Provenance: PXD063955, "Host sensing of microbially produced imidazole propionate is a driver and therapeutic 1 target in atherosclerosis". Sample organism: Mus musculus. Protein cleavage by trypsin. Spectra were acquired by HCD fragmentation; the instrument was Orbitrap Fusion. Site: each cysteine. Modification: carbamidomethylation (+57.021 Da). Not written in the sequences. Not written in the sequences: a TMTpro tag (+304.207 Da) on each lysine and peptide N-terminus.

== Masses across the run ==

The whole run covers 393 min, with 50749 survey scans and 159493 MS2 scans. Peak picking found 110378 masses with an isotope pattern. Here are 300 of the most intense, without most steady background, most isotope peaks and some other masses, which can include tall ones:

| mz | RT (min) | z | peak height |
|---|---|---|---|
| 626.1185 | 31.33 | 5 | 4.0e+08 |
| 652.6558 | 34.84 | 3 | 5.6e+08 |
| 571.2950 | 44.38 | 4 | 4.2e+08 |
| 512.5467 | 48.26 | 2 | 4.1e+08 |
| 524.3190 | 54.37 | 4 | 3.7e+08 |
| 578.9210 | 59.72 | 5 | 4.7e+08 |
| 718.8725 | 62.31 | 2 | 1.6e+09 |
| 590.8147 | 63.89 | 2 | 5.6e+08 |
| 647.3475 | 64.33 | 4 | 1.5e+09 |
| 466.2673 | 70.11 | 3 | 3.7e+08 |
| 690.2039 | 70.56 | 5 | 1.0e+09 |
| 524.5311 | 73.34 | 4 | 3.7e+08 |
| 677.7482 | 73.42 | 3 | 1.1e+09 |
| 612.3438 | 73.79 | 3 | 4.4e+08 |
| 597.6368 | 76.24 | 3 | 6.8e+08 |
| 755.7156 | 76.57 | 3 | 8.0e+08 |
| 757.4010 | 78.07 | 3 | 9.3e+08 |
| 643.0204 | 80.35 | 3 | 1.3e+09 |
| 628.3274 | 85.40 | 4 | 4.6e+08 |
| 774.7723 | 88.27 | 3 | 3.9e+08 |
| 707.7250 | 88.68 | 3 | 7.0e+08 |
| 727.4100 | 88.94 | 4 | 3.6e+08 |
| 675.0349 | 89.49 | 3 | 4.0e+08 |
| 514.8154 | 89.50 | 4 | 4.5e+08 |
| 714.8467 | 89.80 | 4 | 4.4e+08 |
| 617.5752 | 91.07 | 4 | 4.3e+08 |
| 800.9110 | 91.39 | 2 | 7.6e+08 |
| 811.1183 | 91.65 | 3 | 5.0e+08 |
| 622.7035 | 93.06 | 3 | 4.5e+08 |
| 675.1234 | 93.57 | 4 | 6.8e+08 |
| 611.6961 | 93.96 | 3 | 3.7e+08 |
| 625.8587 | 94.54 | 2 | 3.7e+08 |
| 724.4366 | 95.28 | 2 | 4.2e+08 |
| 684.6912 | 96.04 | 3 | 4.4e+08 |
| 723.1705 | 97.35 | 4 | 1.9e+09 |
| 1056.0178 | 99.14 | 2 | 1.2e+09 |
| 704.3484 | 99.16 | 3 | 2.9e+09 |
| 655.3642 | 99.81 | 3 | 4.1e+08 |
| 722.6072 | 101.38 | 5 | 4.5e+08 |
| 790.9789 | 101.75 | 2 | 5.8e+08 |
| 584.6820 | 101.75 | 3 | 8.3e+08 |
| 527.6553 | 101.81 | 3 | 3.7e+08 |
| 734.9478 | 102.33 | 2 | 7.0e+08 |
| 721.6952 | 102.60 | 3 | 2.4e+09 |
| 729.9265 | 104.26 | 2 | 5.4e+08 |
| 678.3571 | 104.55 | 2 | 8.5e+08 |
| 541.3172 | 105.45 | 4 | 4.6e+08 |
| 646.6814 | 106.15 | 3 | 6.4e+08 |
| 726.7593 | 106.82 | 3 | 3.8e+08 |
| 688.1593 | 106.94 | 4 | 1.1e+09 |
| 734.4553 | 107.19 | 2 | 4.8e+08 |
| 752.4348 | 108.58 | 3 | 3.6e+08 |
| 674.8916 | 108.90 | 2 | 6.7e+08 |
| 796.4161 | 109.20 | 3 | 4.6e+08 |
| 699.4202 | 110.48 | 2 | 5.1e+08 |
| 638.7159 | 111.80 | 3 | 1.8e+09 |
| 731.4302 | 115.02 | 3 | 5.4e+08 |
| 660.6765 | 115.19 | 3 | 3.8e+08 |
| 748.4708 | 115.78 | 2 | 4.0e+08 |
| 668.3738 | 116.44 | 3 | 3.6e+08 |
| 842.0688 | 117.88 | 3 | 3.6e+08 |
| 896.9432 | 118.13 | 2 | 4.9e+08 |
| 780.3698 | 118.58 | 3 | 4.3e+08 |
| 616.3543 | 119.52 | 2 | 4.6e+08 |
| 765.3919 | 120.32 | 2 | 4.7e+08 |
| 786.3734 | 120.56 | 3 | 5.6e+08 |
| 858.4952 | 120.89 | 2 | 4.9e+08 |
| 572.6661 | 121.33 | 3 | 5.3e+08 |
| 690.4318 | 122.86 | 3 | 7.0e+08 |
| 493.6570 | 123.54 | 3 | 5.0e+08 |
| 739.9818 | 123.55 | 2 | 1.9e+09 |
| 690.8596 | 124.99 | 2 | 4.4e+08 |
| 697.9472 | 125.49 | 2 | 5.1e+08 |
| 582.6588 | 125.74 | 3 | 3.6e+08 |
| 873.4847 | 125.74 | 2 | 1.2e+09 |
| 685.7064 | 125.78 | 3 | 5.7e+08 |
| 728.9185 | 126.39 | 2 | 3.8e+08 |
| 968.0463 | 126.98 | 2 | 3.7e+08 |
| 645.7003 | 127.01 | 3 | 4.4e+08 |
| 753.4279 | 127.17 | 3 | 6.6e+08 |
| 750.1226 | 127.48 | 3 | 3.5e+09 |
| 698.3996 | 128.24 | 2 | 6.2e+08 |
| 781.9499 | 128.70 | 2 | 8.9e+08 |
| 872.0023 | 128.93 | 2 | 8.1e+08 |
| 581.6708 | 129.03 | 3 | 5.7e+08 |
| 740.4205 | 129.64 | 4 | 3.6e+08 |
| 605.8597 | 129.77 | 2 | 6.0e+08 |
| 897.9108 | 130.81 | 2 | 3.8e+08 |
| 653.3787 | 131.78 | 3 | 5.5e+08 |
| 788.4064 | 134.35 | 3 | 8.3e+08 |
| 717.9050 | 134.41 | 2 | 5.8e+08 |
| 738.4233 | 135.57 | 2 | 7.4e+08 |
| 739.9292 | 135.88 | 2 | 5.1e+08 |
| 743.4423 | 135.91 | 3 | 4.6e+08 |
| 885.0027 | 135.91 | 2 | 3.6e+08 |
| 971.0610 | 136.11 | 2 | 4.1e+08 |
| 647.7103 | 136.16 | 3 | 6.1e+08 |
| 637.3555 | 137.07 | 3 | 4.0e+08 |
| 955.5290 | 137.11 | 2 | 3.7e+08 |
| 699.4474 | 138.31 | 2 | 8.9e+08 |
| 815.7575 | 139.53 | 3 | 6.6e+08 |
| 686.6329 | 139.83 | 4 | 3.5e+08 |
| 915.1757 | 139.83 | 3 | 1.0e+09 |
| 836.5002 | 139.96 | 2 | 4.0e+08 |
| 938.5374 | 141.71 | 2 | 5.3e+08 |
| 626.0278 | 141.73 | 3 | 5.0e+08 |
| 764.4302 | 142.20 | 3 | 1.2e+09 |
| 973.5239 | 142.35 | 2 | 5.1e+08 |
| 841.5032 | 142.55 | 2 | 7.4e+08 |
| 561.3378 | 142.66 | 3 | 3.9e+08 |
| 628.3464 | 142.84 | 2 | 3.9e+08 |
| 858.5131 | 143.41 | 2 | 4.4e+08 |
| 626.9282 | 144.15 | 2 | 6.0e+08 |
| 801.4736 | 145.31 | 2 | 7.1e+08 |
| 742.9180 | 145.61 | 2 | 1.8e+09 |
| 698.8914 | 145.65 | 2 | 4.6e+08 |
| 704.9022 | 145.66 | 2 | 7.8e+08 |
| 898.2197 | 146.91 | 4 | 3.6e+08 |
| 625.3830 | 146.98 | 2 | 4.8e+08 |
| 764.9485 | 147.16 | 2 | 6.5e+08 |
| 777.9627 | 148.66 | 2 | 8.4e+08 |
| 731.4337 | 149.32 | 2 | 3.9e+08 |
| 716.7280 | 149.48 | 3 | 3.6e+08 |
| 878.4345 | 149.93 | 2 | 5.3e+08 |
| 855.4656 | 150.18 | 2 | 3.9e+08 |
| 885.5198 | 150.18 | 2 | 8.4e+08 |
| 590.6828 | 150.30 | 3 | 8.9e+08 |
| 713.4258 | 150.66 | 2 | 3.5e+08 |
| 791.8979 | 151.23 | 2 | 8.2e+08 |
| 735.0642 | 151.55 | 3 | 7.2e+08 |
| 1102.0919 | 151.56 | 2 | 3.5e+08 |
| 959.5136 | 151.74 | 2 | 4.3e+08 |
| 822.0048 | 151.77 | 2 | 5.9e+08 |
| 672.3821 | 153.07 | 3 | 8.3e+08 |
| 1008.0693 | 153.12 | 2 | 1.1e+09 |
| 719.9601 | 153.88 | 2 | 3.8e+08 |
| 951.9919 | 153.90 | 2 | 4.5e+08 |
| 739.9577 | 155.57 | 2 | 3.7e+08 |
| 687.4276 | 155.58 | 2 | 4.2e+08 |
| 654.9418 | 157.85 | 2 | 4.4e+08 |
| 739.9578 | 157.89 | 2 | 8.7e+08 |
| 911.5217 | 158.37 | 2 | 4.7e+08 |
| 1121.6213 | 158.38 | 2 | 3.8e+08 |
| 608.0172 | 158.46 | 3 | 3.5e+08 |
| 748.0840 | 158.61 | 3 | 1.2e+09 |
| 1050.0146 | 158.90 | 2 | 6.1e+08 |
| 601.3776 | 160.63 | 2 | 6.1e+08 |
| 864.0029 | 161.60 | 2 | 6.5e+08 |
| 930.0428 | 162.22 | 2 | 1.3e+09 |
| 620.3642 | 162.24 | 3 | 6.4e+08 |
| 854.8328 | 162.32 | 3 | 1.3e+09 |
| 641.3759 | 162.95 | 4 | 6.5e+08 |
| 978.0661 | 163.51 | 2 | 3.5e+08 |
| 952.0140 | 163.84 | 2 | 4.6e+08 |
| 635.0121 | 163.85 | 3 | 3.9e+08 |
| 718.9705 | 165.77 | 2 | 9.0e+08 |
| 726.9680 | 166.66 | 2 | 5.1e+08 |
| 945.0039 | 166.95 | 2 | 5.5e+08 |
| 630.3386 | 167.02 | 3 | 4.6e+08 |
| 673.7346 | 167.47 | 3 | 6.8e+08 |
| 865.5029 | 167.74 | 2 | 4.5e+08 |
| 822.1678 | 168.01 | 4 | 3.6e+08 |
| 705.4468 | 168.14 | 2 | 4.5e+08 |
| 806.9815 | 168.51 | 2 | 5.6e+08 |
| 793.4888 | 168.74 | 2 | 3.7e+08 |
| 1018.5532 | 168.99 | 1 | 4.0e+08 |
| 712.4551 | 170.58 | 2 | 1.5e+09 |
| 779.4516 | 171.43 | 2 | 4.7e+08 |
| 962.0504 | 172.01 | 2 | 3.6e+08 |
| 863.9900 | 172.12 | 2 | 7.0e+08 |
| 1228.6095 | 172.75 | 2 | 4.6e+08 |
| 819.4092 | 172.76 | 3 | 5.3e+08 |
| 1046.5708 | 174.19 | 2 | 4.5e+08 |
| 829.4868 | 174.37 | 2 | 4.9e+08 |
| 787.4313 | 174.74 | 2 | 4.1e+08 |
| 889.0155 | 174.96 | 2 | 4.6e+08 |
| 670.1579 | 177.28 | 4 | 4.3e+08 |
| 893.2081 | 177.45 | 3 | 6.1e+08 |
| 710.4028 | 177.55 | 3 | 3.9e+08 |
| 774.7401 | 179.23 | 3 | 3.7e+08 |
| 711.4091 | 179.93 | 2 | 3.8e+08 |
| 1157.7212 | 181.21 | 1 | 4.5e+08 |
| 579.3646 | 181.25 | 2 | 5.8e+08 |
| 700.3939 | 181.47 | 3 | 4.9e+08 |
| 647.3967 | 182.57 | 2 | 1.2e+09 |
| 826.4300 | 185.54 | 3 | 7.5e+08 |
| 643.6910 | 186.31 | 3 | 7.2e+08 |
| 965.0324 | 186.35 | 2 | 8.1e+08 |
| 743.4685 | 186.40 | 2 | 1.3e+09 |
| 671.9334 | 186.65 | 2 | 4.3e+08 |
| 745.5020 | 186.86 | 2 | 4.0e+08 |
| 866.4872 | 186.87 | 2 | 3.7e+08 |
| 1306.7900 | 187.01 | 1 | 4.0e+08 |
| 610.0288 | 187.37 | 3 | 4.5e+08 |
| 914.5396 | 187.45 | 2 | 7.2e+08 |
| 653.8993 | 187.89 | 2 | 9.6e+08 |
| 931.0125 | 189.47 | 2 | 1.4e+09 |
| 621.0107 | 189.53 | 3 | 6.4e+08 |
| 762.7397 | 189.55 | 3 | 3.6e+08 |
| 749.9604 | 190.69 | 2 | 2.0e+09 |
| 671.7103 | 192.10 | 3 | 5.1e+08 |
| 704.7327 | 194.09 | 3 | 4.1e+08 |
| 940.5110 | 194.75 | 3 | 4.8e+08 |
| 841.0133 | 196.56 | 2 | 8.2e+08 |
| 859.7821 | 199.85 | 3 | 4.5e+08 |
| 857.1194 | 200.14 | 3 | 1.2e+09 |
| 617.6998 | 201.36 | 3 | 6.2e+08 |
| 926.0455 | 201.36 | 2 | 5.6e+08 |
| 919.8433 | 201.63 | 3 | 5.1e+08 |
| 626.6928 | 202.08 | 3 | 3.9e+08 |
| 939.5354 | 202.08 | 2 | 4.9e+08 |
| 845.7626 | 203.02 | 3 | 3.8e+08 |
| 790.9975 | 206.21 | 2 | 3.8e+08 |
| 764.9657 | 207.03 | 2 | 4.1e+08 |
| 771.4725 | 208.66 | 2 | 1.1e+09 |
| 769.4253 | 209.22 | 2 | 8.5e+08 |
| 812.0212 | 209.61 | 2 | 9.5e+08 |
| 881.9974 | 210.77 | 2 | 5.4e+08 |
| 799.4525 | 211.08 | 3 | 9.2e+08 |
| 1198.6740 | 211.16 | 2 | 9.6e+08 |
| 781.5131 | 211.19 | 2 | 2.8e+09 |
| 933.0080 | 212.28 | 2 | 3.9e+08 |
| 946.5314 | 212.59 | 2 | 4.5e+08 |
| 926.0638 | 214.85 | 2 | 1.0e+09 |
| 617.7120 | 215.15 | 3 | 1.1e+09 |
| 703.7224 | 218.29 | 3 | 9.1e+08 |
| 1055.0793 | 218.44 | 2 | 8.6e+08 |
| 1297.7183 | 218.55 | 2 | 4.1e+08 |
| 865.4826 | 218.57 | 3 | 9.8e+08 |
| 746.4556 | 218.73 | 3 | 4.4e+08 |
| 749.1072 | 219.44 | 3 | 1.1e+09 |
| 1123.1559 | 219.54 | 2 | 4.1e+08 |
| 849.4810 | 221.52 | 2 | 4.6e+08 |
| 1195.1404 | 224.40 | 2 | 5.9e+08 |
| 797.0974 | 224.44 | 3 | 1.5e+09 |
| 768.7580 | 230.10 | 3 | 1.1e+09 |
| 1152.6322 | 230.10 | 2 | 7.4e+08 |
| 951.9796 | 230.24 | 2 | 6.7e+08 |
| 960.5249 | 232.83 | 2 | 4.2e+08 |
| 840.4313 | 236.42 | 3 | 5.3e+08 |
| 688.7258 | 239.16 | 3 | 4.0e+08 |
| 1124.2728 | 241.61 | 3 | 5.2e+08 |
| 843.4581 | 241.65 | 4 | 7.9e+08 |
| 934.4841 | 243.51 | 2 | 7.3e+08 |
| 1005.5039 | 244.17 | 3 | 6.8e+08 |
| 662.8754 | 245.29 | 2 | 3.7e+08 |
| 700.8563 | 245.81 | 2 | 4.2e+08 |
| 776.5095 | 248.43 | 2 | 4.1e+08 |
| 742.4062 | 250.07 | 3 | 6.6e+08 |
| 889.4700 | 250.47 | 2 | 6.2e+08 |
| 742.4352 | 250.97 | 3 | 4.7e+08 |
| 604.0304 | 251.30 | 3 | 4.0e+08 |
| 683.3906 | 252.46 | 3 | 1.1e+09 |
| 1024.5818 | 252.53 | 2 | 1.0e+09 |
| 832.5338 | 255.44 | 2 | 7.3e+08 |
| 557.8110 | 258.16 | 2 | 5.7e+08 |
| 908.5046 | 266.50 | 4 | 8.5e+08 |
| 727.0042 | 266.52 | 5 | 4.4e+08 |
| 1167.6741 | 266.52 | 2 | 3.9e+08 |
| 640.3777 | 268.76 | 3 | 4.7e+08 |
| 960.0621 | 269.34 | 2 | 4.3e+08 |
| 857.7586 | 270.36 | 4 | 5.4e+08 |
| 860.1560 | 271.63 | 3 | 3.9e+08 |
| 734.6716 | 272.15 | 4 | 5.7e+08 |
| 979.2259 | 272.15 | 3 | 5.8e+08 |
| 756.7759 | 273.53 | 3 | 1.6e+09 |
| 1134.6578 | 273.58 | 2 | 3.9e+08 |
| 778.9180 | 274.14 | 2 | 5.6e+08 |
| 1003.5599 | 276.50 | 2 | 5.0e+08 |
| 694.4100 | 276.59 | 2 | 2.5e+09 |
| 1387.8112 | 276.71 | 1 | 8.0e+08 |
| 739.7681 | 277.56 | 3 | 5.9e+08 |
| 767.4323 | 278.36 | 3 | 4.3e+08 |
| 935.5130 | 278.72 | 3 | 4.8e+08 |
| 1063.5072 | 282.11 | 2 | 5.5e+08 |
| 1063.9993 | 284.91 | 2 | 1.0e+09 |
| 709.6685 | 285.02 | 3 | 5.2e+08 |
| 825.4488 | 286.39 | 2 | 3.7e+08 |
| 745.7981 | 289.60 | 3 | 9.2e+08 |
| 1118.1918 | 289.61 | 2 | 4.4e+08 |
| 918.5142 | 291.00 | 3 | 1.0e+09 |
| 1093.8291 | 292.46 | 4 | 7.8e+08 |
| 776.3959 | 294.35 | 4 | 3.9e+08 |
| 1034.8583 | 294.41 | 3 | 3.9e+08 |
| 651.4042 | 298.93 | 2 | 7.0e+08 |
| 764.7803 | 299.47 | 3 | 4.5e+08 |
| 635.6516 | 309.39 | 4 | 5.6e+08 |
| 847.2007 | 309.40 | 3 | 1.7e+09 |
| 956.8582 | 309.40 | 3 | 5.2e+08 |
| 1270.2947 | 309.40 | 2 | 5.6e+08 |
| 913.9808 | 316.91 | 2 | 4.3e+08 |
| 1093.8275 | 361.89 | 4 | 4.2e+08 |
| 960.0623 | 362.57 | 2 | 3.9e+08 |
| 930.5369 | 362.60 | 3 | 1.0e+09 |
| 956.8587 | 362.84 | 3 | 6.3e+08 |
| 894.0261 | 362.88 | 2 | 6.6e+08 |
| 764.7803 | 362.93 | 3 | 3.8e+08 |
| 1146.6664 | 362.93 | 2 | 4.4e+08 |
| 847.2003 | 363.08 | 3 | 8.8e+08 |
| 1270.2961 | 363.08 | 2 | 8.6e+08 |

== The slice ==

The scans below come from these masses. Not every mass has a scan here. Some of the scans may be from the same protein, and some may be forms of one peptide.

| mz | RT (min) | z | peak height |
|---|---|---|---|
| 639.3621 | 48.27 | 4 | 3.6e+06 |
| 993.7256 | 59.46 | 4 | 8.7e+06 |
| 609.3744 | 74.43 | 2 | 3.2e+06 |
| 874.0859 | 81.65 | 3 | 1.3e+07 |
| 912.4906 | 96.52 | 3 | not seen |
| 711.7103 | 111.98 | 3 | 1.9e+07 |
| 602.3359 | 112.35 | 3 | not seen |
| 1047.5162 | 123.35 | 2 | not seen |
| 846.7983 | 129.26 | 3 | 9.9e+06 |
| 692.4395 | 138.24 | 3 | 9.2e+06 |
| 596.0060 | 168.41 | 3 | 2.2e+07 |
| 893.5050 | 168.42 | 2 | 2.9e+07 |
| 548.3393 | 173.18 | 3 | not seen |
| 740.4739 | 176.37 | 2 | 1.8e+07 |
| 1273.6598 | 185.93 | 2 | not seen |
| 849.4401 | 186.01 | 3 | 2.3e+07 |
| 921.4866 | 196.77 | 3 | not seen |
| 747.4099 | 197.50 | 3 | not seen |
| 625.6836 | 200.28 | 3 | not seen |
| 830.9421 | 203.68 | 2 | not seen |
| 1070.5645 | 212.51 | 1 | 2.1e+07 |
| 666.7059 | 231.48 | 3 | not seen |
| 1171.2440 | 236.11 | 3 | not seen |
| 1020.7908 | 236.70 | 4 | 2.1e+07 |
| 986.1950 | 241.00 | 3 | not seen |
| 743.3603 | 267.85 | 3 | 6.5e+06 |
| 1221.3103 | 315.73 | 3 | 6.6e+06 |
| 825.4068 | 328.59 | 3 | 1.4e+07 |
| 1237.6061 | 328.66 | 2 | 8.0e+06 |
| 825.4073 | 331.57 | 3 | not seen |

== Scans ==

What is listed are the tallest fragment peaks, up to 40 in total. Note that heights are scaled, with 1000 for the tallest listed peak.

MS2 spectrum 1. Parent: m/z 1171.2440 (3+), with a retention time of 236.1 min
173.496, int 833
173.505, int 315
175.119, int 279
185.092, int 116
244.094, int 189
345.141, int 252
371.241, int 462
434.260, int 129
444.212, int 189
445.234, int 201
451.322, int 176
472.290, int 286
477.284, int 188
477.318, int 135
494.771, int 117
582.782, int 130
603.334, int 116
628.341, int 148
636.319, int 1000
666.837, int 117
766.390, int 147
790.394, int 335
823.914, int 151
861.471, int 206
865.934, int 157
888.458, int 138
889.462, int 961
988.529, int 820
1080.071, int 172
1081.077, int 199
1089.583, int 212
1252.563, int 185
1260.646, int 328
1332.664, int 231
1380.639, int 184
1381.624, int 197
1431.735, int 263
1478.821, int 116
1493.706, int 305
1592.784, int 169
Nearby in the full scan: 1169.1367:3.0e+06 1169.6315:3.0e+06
Best match: ESDPGVVTQDVNTTTAVLQNENEYMTPVR
Certainty: very high, 99%
Source protein: Non-SMC condensin I complex, subunit G (Ncapg, E9PWG6)
Identified fragments: 175.12 y1, 244.09 internal QD, 345.14 internal TQD, 371.24 y3, 434.26 b1, 444.21 internal VTQD, 472.29 y4, 603.33 y5, 636.32 b3, 766.39 y6, 790.39 b5, 861.47 a6, 889.46 b6, 988.53 b7, 1089.58 b8, 1252.56 y10, 1332.66 b10, 1380.64 y11, 1431.74 b11, 1493.71 y12, 1592.78 y13

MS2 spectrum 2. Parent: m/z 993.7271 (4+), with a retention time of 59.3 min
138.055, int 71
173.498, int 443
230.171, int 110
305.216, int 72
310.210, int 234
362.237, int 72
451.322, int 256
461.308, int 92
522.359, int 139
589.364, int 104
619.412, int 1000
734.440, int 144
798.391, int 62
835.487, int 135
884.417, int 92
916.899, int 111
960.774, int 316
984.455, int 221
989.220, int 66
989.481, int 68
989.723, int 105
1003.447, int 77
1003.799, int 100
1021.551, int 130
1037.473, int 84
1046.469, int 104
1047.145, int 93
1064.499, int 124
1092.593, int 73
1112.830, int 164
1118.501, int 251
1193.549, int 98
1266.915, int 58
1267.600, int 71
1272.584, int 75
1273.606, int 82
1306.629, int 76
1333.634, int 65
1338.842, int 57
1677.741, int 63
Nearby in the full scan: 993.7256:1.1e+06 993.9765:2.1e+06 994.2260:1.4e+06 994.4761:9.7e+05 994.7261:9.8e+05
Best match: GVQCEGEEINCHDKQEENDAGETDPAK
Certainty: very high, 99%
Source protein: Non-SMC condensin I complex, subunit G (Ncapg, E9PWG6)
Identified fragments: 305.22 cleaved tag, 310.21 y3²⁺, 362.24 b1, 451.32 y1, 461.31 b2, 522.36 y2, 589.36 b3, 619.41 y3, 734.44 y4, 798.39 b15³⁺, 835.49 y5, 884.42 b17³⁺, 916.90 b13²⁺, 960.77 b19³⁺, 984.46 b20³⁺, 989.22 precursor-H2O⁴⁺, 989.48 precursor-NH3⁴⁺, 1021.55 y7, 1046.47 b22³⁺, 1064.50 b7, 1092.59 y8, 1118.50 b24³⁺, 1193.55 b8, 1267.60 y17-H2O²⁺, 1306.63 b9, 1333.63 y18²⁺

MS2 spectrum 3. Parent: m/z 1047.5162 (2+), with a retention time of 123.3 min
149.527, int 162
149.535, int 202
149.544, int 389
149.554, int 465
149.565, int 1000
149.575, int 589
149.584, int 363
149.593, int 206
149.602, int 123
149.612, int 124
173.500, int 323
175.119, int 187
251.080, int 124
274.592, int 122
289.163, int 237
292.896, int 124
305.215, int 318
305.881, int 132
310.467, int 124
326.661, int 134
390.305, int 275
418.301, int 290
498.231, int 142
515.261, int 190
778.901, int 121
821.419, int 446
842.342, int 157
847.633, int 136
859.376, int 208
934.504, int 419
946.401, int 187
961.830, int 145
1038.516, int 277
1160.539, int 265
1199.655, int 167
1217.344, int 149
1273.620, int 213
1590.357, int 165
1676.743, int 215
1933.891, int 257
Best match: ICNEILTSPCSPENR
Certainty: very high, 99%
Source protein: Non-SMC condensin I complex, subunit G (Ncapg, E9PWG6)
Identified fragments: 175.12 y1, 289.16 y2, 305.22 cleaved tag, 390.31 a1, 418.30 b1, 498.23 y4-NH3, 515.26 y4, 821.42 b4, 842.34 y7-NH3, 859.38 y7, 934.50 b5, 946.40 y8, 1038.52 precursor-H2O²⁺, 1160.54 y10, 1273.62 y11, 1676.74 y14

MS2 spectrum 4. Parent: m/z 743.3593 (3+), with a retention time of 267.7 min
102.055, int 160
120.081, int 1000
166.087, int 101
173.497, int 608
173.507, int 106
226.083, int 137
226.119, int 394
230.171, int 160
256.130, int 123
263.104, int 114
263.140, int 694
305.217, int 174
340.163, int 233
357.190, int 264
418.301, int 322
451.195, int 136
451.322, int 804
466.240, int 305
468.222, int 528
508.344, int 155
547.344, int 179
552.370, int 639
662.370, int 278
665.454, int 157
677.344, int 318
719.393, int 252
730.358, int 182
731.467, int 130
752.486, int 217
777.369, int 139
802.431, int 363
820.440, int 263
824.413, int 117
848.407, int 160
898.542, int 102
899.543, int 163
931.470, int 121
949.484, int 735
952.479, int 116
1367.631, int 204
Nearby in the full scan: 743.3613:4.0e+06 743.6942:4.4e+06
Best match: LEDGTEFDSSLPQNQPF
Certainty: very high, 99%
Source protein: Peptidyl-prolyl cis-trans isomerase FKBP2 (Fkbp2, P45878)
Identified fragments: 102.06 imm. E, 120.08 imm. F, 166.09 y1, 226.12 internal PQ, 263.10 internal FD, 263.14 y2, 305.22 cleaved tag, 340.16 internal PQN, 418.30 b1, 468.22 internal PQNQ, 547.34 b2, 662.37 b3, 719.39 b4, 730.36 y6, 802.43 b5-H2O, 820.44 b5, 931.47 b6-H2O, 949.48 b6, 1367.63 b10-H2O

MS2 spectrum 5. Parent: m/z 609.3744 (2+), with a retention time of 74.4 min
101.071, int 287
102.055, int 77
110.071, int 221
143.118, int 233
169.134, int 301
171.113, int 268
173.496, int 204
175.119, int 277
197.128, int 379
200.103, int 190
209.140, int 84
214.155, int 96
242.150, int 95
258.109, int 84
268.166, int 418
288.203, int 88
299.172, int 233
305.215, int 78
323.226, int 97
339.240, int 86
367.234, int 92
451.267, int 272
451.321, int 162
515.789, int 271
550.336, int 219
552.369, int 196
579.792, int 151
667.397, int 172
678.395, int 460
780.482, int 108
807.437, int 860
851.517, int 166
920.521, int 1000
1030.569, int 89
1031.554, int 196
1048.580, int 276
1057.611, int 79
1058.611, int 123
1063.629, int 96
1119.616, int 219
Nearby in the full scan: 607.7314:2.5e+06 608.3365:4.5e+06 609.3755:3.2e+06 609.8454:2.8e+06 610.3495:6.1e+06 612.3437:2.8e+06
Best match: unknown

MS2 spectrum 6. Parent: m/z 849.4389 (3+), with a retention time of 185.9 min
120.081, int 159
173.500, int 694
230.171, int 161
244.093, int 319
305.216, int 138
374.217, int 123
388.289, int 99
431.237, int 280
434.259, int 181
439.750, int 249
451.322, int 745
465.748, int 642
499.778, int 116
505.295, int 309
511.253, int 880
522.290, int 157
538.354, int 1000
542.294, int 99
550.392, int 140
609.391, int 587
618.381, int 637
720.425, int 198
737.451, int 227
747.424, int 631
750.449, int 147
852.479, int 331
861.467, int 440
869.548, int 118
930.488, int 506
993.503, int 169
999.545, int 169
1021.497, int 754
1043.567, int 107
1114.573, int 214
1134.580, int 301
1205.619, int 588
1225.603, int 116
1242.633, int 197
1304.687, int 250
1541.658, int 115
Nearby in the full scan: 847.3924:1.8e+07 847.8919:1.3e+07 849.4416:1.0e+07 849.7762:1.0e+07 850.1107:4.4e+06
Best match: EALENCIAVQDFDQASK
Certainty: very high, 99%
Source protein: Non-SMC condensin I complex, subunit G (Ncapg, E9PWG6)
Identified fragments: 120.08 imm. F, 244.09 internal EN, 305.22 cleaved tag, 434.26 b1, 451.32 y1, 505.30 b2, 538.35 y2, 609.39 y3, 618.38 b3, 720.43 y4-NH3, 737.45 y4, 747.42 b4, 852.48 y5, 861.47 b5, 993.50 a6, 999.55 y6, 1021.50 b6, 1114.57 y7, 1134.58 b7, 1205.62 b8, 1225.60 y8-NH3, 1242.63 y8, 1304.69 b9

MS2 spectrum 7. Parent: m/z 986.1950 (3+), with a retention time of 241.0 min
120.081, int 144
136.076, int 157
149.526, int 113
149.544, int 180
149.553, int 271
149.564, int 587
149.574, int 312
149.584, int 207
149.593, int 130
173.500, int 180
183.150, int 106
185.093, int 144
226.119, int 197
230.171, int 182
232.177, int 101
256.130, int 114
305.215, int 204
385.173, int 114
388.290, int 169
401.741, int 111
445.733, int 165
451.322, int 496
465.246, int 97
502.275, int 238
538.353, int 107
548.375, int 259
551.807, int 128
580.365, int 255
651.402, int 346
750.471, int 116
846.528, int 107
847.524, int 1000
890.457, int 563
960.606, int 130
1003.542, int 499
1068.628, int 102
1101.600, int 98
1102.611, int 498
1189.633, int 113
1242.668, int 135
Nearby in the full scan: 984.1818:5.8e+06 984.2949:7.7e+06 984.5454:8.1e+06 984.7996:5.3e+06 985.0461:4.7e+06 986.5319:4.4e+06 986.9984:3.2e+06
Best match: VDQNELVSASESQTGFLPVAEK
Certainty: high, 90%
Source protein: High affinity cationic amino acid transporter 1 (Slc7a1, Q09143)
Identified fragments: 120.08 imm. F, 305.22 cleaved tag, 451.32 y1, 580.37 y2, 651.40 y3, 750.47 y4, 847.52 y5, 890.46 b5, 960.61 y6, 1003.54 b6, 1102.61 b7, 1189.63 b8, 1242.67 b9-H2O

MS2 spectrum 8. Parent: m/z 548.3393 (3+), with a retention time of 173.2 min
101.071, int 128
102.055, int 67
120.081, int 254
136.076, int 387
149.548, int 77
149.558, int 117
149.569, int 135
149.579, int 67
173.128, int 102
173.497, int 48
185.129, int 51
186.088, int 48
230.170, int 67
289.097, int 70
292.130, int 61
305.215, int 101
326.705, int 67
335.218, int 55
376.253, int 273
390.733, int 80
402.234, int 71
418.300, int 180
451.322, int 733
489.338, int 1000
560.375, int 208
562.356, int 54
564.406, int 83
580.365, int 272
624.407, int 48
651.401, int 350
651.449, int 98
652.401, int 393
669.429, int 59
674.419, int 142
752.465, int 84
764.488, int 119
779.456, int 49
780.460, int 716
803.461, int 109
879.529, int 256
Best match: LAYQVLAEK
Certainty: very high, 99%
Source protein: Non-SMC condensin I complex, subunit G (Ncapg, E9PWG6)
Identified fragments: 101.07 imm. Q, 102.06 imm. E, 136.08 imm. Y, 185.13 internal LA, 292.13 internal YQ, 305.22 cleaved tag, 418.30 b1, 451.32 y1, 489.34 b2, 562.36 y2-H2O, 580.37 y2, 624.41 a3, 651.40 y3, 652.40 b3, 752.47 a4, 764.49 y4, 780.46 b4, 879.53 b5

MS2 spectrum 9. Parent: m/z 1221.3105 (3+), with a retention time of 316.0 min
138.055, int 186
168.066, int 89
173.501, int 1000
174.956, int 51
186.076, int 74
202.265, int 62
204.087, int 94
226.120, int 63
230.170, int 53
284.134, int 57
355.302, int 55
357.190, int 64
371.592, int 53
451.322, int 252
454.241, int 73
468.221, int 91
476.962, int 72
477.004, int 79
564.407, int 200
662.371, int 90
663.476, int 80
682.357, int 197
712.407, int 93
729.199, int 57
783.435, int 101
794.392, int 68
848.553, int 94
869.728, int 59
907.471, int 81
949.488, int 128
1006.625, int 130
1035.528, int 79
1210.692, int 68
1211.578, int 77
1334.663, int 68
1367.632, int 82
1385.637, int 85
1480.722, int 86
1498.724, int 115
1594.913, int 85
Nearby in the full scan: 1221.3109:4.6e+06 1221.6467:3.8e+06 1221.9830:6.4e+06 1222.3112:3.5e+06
Best match: LEDGTEFDSSLPQNQPFVFSLGTGQVIK
Certainty: high, 90%
Source protein: Peptidyl-prolyl cis-trans isomerase FKBP2 (Fkbp2, P45878)
Identified fragments: 451.32 y1, 468.22 internal PQNQ, 564.41 y2, 662.37 b3, 663.48 y3, 848.55 y5, 949.49 b6, 1006.63 y7, 1211.58 b8, 1367.63 b10-H2O, 1385.64 b10, 1480.72 b11-H2O, 1498.72 b11

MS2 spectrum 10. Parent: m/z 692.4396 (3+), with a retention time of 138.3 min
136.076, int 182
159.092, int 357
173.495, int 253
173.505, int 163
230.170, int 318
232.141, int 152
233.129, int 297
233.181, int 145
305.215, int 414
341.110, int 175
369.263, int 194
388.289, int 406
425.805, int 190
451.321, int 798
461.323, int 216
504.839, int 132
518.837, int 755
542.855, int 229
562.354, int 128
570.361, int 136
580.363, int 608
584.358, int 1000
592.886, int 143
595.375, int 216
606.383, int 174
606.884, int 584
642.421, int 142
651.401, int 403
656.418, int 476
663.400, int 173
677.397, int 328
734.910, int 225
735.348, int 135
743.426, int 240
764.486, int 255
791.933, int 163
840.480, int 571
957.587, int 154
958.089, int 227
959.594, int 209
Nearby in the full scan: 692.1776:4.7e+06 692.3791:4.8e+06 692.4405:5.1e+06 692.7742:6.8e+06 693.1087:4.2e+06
Compared with scan 8, this peptide measures about 432.30 Da heavier. The peaks in common include scan 8's y1, y2, y3 and y4.
Best match: KLAYQVLAEK
Certainty: very high, 99%
Source protein: Non-SMC condensin I complex, subunit G (Ncapg, E9PWG6)
Identified fragments: 136.08 imm. Y, 305.22 cleaved tag, 369.26 b1²⁺, 425.81 b2²⁺, 451.32 y1, 461.32 b3²⁺, 542.86 b4²⁺, 562.35 y2-H2O, 580.36 y2, 606.88 b5²⁺, 651.40 y3, 656.42 b6²⁺, 764.49 y4

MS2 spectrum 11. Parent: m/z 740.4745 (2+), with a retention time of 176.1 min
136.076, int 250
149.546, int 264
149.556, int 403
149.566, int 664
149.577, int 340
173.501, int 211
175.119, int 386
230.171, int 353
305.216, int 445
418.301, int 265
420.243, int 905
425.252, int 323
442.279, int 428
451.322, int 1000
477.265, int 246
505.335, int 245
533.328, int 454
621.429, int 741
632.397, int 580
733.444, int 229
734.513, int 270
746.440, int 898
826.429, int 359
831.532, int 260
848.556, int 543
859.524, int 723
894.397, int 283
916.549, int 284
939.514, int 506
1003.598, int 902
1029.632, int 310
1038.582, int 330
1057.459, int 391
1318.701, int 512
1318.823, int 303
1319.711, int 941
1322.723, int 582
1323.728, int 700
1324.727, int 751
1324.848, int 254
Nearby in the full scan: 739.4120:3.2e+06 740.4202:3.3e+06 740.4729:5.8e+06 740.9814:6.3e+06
Best match: DLVNIGLK
Certainty: very high, 99%
Source protein: Transmembrane protein 43 (Tmem43, Q9DBS1)
Identified fragments: 305.22 cleaved tag, 420.24 b1, 451.32 y1, 505.34 a2, 533.33 b2, 621.43 y3, 632.40 b3, 734.51 y4, 746.44 b4, 831.53 y5-NH3, 848.56 y5, 859.52 b5, 916.55 b6, 1029.63 b7
Probable co-eluting peptide: GDYSVLVPGLR (2+), giving 175.12 y1, 442.28 y4, 477.27 b2, 826.43 b5, 939.51 b6, 1003.60 y9, 1038.58 b7

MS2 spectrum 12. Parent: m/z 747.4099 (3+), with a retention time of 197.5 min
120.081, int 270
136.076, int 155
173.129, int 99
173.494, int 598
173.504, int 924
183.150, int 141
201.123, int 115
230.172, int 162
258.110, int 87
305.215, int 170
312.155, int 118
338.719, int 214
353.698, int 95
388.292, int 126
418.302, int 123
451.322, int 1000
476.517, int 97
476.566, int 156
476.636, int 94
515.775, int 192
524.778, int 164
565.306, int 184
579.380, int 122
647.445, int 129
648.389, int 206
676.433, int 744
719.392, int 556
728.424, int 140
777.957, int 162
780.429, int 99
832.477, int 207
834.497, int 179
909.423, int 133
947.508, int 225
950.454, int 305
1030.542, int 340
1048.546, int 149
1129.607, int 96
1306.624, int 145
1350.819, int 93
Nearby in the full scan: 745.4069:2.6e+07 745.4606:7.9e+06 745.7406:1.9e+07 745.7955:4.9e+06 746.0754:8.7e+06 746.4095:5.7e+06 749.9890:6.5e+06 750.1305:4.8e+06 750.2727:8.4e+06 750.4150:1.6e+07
Best match: EDGLLDTVVCSAPQK
Certainty: very high, 99%
Source protein: 3'-5' exoribonuclease HELZ2 (Helz2, E9QAM5)
Identified fragments: 173.13 internal TV-CO, 201.12 internal TV, 305.22 cleaved tag, 338.72 y3²⁺, 451.32 y1, 579.38 y2, 676.43 y3, 719.39 b4, 832.48 b5, 834.50 y5, 947.51 b6, 1030.54 b7-H2O, 1048.55 b7, 1129.61 b8-H2O

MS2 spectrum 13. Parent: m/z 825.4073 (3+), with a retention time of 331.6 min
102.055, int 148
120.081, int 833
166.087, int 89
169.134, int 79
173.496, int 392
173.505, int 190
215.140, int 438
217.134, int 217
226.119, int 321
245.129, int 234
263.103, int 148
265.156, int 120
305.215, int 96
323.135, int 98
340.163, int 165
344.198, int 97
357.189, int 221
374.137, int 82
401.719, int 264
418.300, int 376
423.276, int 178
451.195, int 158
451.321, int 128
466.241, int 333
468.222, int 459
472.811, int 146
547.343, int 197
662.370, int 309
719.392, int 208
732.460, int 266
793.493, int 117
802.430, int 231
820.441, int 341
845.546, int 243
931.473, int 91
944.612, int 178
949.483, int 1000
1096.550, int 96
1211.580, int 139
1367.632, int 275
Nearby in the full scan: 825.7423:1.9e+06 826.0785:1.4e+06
Against scan 4, this peptide measures about 246.14 Da heavier. Recurring here: that scan's b1, b2, b3, b4, b5, b6 and y1.
Best match: LEDGTEFDSSLPQNQPFVF
Certainty: very high, 99%
Source protein: Peptidyl-prolyl cis-trans isomerase FKBP2 (Fkbp2, P45878)
Identified fragments: 102.06 imm. E, 120.08 imm. F, 166.09 y1, 217.13 internal PF-CO, 226.12 internal PQ, 245.13 internal PF, 263.10 internal FD, 265.16 y2, 305.22 cleaved tag, 340.16 internal PQN, 344.20 internal PFV, 418.30 b1, 468.22 internal PQNQ, 547.34 b2, 662.37 b3, 719.39 b4, 802.43 b5-H2O, 820.44 b5, 931.47 b6-H2O, 949.48 b6, 1096.55 b7, 1211.58 b8, 1367.63 b10-H2O

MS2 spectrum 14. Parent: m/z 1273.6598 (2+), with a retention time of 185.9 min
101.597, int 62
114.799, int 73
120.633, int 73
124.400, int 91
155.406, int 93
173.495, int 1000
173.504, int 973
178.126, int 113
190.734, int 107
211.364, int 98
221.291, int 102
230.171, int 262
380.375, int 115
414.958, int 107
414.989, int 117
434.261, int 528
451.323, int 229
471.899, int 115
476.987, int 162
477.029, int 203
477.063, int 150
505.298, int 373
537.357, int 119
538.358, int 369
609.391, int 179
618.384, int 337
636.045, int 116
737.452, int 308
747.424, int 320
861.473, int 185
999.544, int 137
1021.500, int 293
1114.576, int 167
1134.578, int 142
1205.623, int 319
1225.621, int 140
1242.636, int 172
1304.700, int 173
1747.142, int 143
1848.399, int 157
The same neutral mass as scan 6, at another charge and at about the same time. Shared peaks include scan 6's b9, y1, y2, y3, y4, y6, y7 and y8.
Best match: EALENCIAVQDFDQASK
Certainty: very high, 99%
Source protein: Non-SMC condensin I complex, subunit G (Ncapg, E9PWG6)
Identified fragments: 434.26 b1, 451.32 y1, 505.30 b2, 538.36 y2, 609.39 y3, 618.38 b3, 737.45 y4, 747.42 b4, 861.47 b5, 999.54 y6, 1021.50 b6, 1114.58 y7, 1134.58 b7, 1205.62 b8, 1225.62 y8-NH3, 1242.64 y8, 1304.70 b9

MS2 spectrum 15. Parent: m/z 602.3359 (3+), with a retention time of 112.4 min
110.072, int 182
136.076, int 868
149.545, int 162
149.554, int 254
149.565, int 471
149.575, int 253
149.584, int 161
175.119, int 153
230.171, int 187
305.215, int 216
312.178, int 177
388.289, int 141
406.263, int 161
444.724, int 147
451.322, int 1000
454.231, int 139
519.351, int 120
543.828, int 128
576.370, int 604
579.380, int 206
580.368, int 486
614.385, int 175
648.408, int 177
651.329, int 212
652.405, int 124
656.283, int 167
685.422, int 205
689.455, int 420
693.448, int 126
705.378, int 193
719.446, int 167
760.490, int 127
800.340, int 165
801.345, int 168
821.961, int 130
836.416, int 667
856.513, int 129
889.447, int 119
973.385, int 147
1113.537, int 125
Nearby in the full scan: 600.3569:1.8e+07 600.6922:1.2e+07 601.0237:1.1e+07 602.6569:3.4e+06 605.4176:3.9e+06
Best match: DSSGANIYLEK
Certainty: very high, 99%
Source protein: Meteorin-like protein (Metrnl, Q8VE43)
Identified fragments: 136.08 imm. Y, 305.22 cleaved tag, 451.32 y1, 580.37 y2, 651.33 b4, 693.45 y3, 836.42 b6, 856.51 y4

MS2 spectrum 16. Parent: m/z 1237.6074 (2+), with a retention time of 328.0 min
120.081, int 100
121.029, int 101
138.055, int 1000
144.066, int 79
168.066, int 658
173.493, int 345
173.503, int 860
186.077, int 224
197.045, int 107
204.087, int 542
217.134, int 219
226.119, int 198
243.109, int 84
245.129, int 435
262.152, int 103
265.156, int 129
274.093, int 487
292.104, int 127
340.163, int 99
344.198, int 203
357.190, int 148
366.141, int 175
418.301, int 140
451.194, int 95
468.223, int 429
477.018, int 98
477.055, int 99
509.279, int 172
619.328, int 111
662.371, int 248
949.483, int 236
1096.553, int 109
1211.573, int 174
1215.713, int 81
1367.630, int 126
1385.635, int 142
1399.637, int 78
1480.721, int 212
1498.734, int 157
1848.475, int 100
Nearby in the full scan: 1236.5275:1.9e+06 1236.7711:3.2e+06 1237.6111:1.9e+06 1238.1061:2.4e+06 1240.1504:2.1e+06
The same neutral mass as scan 13, at another charge, but 4 min earlier. Recurring here: scan 13's b1, b3, b6, b7, b8 and y2.
Best match: LEDGTEFDSSLPQNQPFVF
Certainty: very high, 99%
Source protein: Peptidyl-prolyl cis-trans isomerase FKBP2 (Fkbp2, P45878)
Identified fragments: 120.08 imm. F, 265.16 y2, 340.16 internal PQN, 344.20 internal PFV, 418.30 b1, 468.22 internal PQNQ, 509.28 y4, 662.37 b3, 949.48 b6, 1096.55 b7, 1211.57 b8, 1367.63 b10-H2O, 1385.64 b10, 1480.72 b11-H2O, 1498.73 b11

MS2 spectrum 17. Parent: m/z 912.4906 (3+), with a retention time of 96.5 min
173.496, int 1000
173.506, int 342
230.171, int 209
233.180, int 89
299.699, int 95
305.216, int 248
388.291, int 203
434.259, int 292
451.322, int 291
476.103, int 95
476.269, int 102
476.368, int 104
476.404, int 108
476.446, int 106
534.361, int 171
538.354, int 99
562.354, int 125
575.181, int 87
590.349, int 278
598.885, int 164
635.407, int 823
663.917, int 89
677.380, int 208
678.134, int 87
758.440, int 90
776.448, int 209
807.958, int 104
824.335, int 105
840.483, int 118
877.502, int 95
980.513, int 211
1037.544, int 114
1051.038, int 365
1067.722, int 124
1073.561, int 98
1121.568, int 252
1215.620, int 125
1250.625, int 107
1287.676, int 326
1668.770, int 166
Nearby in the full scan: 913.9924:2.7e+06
Best match: EGVSVTEDESMAEKPSK
Certainty: very high, 99%
Source protein: tRNA pseudouridine synthase Pus10 (Pus10, Q9D3U0)
Identified fragments: 305.22 cleaved tag, 434.26 b1, 451.32 y1, 534.36 y4²⁺, 538.35 y2, 562.35 a3, 590.35 b3, 598.89 y5²⁺, 635.41 y3, 677.38 b4, 758.44 b5-H2O, 776.45 b5, 807.96 y9²⁺, 877.50 b6, 980.51 y12²⁺, 1051.04 b14²⁺, 1067.72 y4, 1073.56 y14²⁺, 1121.57 b8, 1250.63 b9, 1668.77 b13

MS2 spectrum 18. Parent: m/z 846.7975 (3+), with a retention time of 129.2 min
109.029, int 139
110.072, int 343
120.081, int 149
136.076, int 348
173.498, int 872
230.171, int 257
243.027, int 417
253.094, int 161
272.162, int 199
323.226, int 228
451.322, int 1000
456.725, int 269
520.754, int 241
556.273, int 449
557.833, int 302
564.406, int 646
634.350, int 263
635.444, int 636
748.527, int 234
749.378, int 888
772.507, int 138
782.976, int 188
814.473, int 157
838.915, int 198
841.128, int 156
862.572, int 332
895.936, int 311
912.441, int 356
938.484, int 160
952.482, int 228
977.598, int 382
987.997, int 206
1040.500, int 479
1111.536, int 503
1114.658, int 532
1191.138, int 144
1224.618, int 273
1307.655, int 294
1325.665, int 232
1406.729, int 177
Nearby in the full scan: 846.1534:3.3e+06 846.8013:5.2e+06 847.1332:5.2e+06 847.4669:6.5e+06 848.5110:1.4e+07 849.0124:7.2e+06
Best match: NSQDYQALTVHDNLAIK
Certainty: very high, 99%
Source protein: Non-SMC condensin I complex, subunit G (Ncapg, E9PWG6)
Identified fragments: 110.07 imm. H, 136.08 imm. Y, 253.09 internal HD, 451.32 y1, 557.83 y7²⁺, 564.41 y2, 634.35 b3, 635.44 y3, 748.53 y4, 749.38 b4, 838.92 b12²⁺, 841.13 precursor-NH3³⁺, 862.57 y5, 895.94 b13²⁺, 912.44 b5, 952.48 b14²⁺, 977.60 y6, 988.00 b15²⁺, 1040.50 b6, 1111.54 b7, 1114.66 y7, 1224.62 b8, 1307.66 b9-H2O, 1325.67 b9, 1406.73 b10-H2O

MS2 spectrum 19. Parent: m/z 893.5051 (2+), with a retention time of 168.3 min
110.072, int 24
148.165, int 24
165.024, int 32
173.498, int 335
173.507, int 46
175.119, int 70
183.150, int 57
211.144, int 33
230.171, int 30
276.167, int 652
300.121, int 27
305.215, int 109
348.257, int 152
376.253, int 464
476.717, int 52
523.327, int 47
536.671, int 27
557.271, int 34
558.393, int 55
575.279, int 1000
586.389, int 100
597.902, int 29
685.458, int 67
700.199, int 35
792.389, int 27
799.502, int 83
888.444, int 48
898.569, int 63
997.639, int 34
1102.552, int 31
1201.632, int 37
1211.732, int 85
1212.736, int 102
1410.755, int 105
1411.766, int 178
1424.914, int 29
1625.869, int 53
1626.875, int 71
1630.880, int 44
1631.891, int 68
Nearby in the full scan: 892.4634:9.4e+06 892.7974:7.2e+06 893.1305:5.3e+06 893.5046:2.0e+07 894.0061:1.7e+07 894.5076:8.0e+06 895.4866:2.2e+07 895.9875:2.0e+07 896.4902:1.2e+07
Best match: APIVNVVVDPSDTR
Certainty: very high, 99%
Source protein: Non-SMC condensin I complex, subunit G (Ncapg, E9PWG6)
Identified fragments: 175.12 y1, 183.15 internal PI-CO, 211.14 internal PI, 276.17 y2, 300.12 internal DPS, 305.22 cleaved tag, 348.26 a1, 376.25 b1, 523.33 internal PIVNV, 557.27 y5-H2O, 558.39 a3, 575.28 y5, 586.39 b3, 685.46 b4, 799.50 b5, 888.44 y8, 898.57 b6, 997.64 b7, 1211.73 b9, 1212.74 b9 isotope, 1410.76 y13, 1411.77 y13 isotope

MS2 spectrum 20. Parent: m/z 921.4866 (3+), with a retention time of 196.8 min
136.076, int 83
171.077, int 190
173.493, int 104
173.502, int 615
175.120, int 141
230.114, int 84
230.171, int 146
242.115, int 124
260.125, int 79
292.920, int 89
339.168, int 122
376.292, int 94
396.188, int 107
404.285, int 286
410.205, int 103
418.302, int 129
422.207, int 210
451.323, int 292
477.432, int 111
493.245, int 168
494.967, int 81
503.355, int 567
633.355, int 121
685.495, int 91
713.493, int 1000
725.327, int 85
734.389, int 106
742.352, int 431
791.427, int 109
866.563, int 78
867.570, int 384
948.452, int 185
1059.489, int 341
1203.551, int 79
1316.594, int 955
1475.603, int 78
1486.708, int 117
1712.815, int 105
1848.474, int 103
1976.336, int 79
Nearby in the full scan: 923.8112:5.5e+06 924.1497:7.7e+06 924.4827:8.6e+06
Best match: VVPLPGPP[+15.9949]GAAGLP[+15.9949]GSP[+15.9949]GFP[+15.9949]GPQGDR
Certainty: very low, 35%
Source protein: Collagen alpha-1(IV) chain (Col4a1, P02463), if the peptide is right
Identified fragments: 171.08 internal P[+15.9949]G, 175.12 y1, 242.12 internal P[+15.9949]GA, 339.17 internal PP[+15.9949]GA, 376.29 a1, 396.19 internal P[+15.9949]GPQ, 404.29 b1, 410.21 internal PP[+15.9949]GAA, 422.21 internal PGPP[+15.9949]G, 493.25 internal PGPP[+15.9949]GA, 503.36 b2, 685.50 a4, 713.49 b4, 725.33 y7-NH3, 742.35 y7, 867.57 b6, 948.45 y20²⁺, 1059.49 y10, 1203.55 y12, 1316.59 y13, 1486.71 y15

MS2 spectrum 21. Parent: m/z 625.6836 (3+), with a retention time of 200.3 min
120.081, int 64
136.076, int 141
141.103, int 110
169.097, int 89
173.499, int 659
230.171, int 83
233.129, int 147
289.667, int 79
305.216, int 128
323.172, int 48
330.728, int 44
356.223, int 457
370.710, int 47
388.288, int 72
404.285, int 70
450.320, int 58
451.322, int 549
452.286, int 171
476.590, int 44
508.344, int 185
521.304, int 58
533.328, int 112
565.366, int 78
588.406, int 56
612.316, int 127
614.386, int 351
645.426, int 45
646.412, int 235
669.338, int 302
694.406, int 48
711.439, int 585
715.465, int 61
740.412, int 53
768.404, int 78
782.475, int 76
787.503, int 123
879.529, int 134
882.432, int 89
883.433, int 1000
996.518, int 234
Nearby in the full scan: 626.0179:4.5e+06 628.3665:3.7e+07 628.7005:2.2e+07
Best match: FCGVDLPAPYK
Certainty: very high, 99%
Source protein: tRNA pseudouridine synthase Pus10 (Pus10, Q9D3U0)
Identified fragments: 120.08 imm. F, 136.08 imm. Y, 141.10 internal PA-CO, 169.10 internal PA, 305.22 cleaved tag, 356.22 y3²⁺, 451.32 y1, 452.29 b1, 612.32 b2, 614.39 y2, 669.34 b3, 694.41 y3-NH3, 711.44 y3, 740.41 a4, 768.40 b4, 782.48 y4, 879.53 y5, 883.43 b5, 996.52 b6

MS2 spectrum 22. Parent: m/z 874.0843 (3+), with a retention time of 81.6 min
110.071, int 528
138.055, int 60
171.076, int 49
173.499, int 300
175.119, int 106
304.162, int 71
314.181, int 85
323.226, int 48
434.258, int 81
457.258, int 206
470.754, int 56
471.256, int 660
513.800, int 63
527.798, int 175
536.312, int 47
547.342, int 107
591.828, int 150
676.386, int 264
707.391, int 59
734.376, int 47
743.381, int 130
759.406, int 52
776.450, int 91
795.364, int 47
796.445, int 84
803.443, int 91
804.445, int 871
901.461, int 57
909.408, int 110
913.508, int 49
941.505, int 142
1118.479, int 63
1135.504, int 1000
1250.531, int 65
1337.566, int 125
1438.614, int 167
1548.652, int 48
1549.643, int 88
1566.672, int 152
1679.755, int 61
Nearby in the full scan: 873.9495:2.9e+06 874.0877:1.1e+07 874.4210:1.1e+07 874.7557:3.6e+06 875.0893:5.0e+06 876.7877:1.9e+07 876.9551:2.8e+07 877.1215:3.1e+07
Best match: ELEQHIQTSDPENFQSEER
Certainty: very high, 99%
Source protein: Ubiquitin carboxyl-terminal hydrolase 47 (Usp47, Q8BY87)
Identified fragments: 110.07 imm. H, 175.12 y1, 304.16 y2, 434.26 b1, 471.26 b5²⁺, 527.80 b6²⁺, 547.34 b2, 591.83 b7²⁺, 676.39 b3, 734.38 b10-H2O²⁺, 743.38 b10²⁺, 776.45 a4, 795.36 y6, 804.45 b4, 909.41 y7, 913.51 a5, 941.51 b5, 1118.48 y9-NH3, 1135.50 y9, 1250.53 y10, 1337.57 y11, 1438.61 y12, 1548.65 y13-H2O, 1549.64 y13-NH3, 1566.67 y13, 1679.76 y14

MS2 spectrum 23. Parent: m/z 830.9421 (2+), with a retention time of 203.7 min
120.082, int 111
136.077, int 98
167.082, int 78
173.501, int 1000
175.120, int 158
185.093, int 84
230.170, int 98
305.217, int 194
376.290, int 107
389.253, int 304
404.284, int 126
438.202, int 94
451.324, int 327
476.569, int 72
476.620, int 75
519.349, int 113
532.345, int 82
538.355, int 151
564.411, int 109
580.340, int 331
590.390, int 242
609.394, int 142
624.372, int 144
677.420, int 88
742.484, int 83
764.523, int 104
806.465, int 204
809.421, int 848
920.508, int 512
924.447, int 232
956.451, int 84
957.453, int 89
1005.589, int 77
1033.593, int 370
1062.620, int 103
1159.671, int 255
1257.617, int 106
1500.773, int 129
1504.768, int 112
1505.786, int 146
Best match: VGYIN[+0.9840]GTFDLTR
Certainty: very high, 99%
Source protein: Ubiquitin carboxyl-terminal hydrolase 47 (Usp47, Q8BY87)
Identified fragments: 120.08 imm. F, 136.08 imm. Y, 175.12 y1, 305.22 cleaved tag, 376.29 a1, 389.25 y3, 404.28 b1, 624.37 b3, 809.42 y7, 924.45 y8, 1257.62 y11

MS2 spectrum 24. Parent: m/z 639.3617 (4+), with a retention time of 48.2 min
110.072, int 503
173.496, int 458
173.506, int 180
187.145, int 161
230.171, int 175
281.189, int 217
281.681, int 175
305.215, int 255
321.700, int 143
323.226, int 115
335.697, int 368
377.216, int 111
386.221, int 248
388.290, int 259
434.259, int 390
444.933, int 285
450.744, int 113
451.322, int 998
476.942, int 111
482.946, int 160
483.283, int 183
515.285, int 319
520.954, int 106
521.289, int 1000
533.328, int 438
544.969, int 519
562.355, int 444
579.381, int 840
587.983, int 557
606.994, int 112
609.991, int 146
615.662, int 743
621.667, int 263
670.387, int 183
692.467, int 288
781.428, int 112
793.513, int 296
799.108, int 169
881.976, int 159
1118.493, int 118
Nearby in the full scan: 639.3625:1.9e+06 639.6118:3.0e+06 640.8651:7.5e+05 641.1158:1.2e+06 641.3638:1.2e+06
Best match: EVHTEKNDAETLQK
Certainty: very high, 99%
Source protein: Non-SMC condensin I complex, subunit G (Ncapg, E9PWG6)
Identified fragments: 110.07 imm. H, 281.68 y2-NH3²⁺, 305.22 cleaved tag, 335.70 b3²⁺, 377.22 b4-H2O²⁺, 386.22 b4²⁺, 434.26 b1, 444.93 b6³⁺, 450.74 b5²⁺, 451.32 y1, 482.95 b7³⁺, 483.28 b7³⁺ isotope, 521.29 b8³⁺, 533.33 b2, 544.97 b9³⁺, 562.36 y2-NH3, 579.38 y2, 587.98 b10³⁺, 621.67 b11³⁺, 670.39 b3, 692.47 y3, 781.43 b8²⁺, 793.51 y4

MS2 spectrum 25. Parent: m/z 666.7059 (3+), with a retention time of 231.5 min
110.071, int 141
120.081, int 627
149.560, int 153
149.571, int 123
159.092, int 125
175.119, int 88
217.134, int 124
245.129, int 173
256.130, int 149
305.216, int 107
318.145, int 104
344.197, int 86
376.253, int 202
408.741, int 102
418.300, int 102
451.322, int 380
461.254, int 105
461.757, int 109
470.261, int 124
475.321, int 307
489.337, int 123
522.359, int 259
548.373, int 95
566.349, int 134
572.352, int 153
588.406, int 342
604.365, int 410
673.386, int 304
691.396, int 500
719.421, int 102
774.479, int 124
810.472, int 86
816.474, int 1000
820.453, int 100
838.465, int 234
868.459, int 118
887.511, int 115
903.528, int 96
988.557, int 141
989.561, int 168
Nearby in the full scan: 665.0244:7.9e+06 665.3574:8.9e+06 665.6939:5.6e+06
Best match: AVESFTATAPFVQIGR
Certainty: very high, 99%
Source protein: Transmembrane protein 43 (Tmem43, Q9DBS1)
Identified fragments: 120.08 imm. F, 175.12 y1, 217.13 internal PF-CO, 245.13 internal PF, 305.22 cleaved tag, 344.20 internal PFV, 376.25 b1, 408.74 y7²⁺, 475.32 b2, 572.35 y5, 604.37 b3, 673.39 b4-H2O, 691.40 b4, 719.42 y6, 810.47 a5, 816.47 y7, 820.45 b5-H2O, 838.47 b5, 887.51 y8, 988.56 y9, 989.56 y9 isotope

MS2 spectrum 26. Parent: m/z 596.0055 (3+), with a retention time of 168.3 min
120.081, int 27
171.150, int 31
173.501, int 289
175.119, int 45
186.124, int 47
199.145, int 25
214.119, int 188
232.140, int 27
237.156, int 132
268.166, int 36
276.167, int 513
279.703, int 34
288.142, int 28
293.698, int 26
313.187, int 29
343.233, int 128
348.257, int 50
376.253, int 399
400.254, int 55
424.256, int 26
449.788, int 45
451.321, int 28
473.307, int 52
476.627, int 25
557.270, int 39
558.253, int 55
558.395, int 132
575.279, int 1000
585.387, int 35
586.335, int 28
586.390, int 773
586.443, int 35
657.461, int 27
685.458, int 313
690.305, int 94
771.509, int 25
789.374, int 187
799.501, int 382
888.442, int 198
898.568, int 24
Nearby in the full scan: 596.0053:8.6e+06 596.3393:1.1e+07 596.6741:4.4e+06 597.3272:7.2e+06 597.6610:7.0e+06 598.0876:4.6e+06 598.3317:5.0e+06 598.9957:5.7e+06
Same neutral mass as scan 19, in a different charge state and at about the same time. Recurring here: that scan's b3, b4, b5, b6, y1, y2, y5 and y8.
Best match: APIVNVVVDPSDTR
Certainty: very high, 99%
Source protein: Non-SMC condensin I complex, subunit G (Ncapg, E9PWG6)
Identified fragments: 171.15 internal VV-CO, 175.12 y1, 186.12 internal VN-CO, 199.15 internal VV, 214.12 internal VN, 276.17 y2, 288.14 y5²⁺, 313.19 internal VNV, 348.26 a1, 376.25 b1, 424.26 internal PIVN, 473.31 b2, 557.27 y5-H2O, 558.25 y5-NH3, 558.40 a3, 575.28 y5, 586.39 b3, 657.46 a4, 685.46 b4, 690.31 y6, 771.51 a5, 789.37 y7, 799.50 b5, 888.44 y8, 898.57 b6

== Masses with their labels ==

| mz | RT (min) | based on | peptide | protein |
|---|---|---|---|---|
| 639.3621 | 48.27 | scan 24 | EVHTEKNDAETLQK | Ncapg |
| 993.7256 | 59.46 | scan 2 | GVQCEGEEINCHDKQEENDAGETDPAK | Ncapg |
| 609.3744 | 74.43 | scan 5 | no label | - |
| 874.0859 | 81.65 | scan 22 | ELEQHIQTSDPENFQSEER | Usp47 |
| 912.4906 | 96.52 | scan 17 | EGVSVTEDESMAEKPSK | Pus10 |
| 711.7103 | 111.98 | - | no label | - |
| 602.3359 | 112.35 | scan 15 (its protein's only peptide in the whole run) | DSSGANIYLEK | Metrnl (rests on one peptide) |
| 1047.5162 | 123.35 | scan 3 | ICNEILTSPCSPENR | Ncapg |
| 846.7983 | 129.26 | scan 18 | NSQDYQALTVHDNLAIK | Ncapg |
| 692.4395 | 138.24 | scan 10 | KLAYQVLAEK | Ncapg |
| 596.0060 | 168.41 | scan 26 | APIVNVVVDPSDTR | Ncapg |
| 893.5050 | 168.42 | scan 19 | APIVNVVVDPSDTR | Ncapg |
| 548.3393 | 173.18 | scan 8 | LAYQVLAEK | Ncapg |
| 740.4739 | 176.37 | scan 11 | DLVNIGLK | Tmem43 |
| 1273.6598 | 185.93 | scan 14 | EALENCIAVQDFDQASK | Ncapg |
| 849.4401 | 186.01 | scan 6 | EALENCIAVQDFDQASK | Ncapg |
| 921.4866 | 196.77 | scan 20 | VVPLPGPP[+15.9949]GAAGLP[+15.9949]GSP[+15.9949]GFP[+15.9949]GPQGDR (only a guess) | Col4a1, if the peptide is right |
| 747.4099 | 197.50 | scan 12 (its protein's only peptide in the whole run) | EDGLLDTVVCSAPQK | Helz2 (rests on one peptide) |
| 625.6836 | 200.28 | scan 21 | FCGVDLPAPYK | Pus10 |
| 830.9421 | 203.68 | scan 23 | VGYIN[+0.9840]GTFDLTR | Usp47 |
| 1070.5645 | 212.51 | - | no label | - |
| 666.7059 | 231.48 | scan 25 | AVESFTATAPFVQIGR | Tmem43 |
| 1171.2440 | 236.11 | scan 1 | ESDPGVVTQDVNTTTAVLQNENEYMTPVR | Ncapg |
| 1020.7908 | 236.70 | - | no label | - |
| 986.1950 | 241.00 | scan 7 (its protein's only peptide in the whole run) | VDQNELVSASESQTGFLPVAEK | Slc7a1 (rests on one peptide) |
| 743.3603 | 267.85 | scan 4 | LEDGTEFDSSLPQNQPF | Fkbp2 |
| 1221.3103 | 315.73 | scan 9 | LEDGTEFDSSLPQNQPFVFSLGTGQVIK | Fkbp2 |
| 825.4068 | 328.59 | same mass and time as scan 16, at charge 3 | LEDGTEFDSSLPQNQPFVF | Fkbp2 |
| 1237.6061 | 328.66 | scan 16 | LEDGTEFDSSLPQNQPFVF | Fkbp2 |
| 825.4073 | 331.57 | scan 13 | LEDGTEFDSSLPQNQPFVF | Fkbp2 |

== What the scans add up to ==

- Scans 1, 2, 3, 6, 8, 10, 14, 18, 19, 24 and 26: 9 peptides of Non-SMC condensin I complex, subunit G (Ncapg, E9PWG6). These scans cover residues 226-235, 471-484, 502-518, 544-557, 662-688, 815-846 and 898-926 of its 1004 residues.
- Scans 4, 9, 13 and 16: 3 peptides of Peptidyl-prolyl cis-trans isomerase FKBP2 (Fkbp2, P45878). These scans cover residues 58-85 of its 140 residues.
- Scans 11 and 25: 2 peptides of Transmembrane protein 43 (Tmem43, Q9DBS1). These scans cover residues 174-189 and 342-349 of its 400 residues.
- Scans 17 and 21: 2 peptides of tRNA pseudouridine synthase Pus10 (Pus10, Q9D3U0). These scans cover residues 28-38 and 87-103 of its 527 residues.
- Scans 22 and 23: 2 peptides of Ubiquitin carboxyl-terminal hydrolase 47 (Usp47, Q8BY87). These scans cover residues 81-92 and 926-944 of its 1376 residues.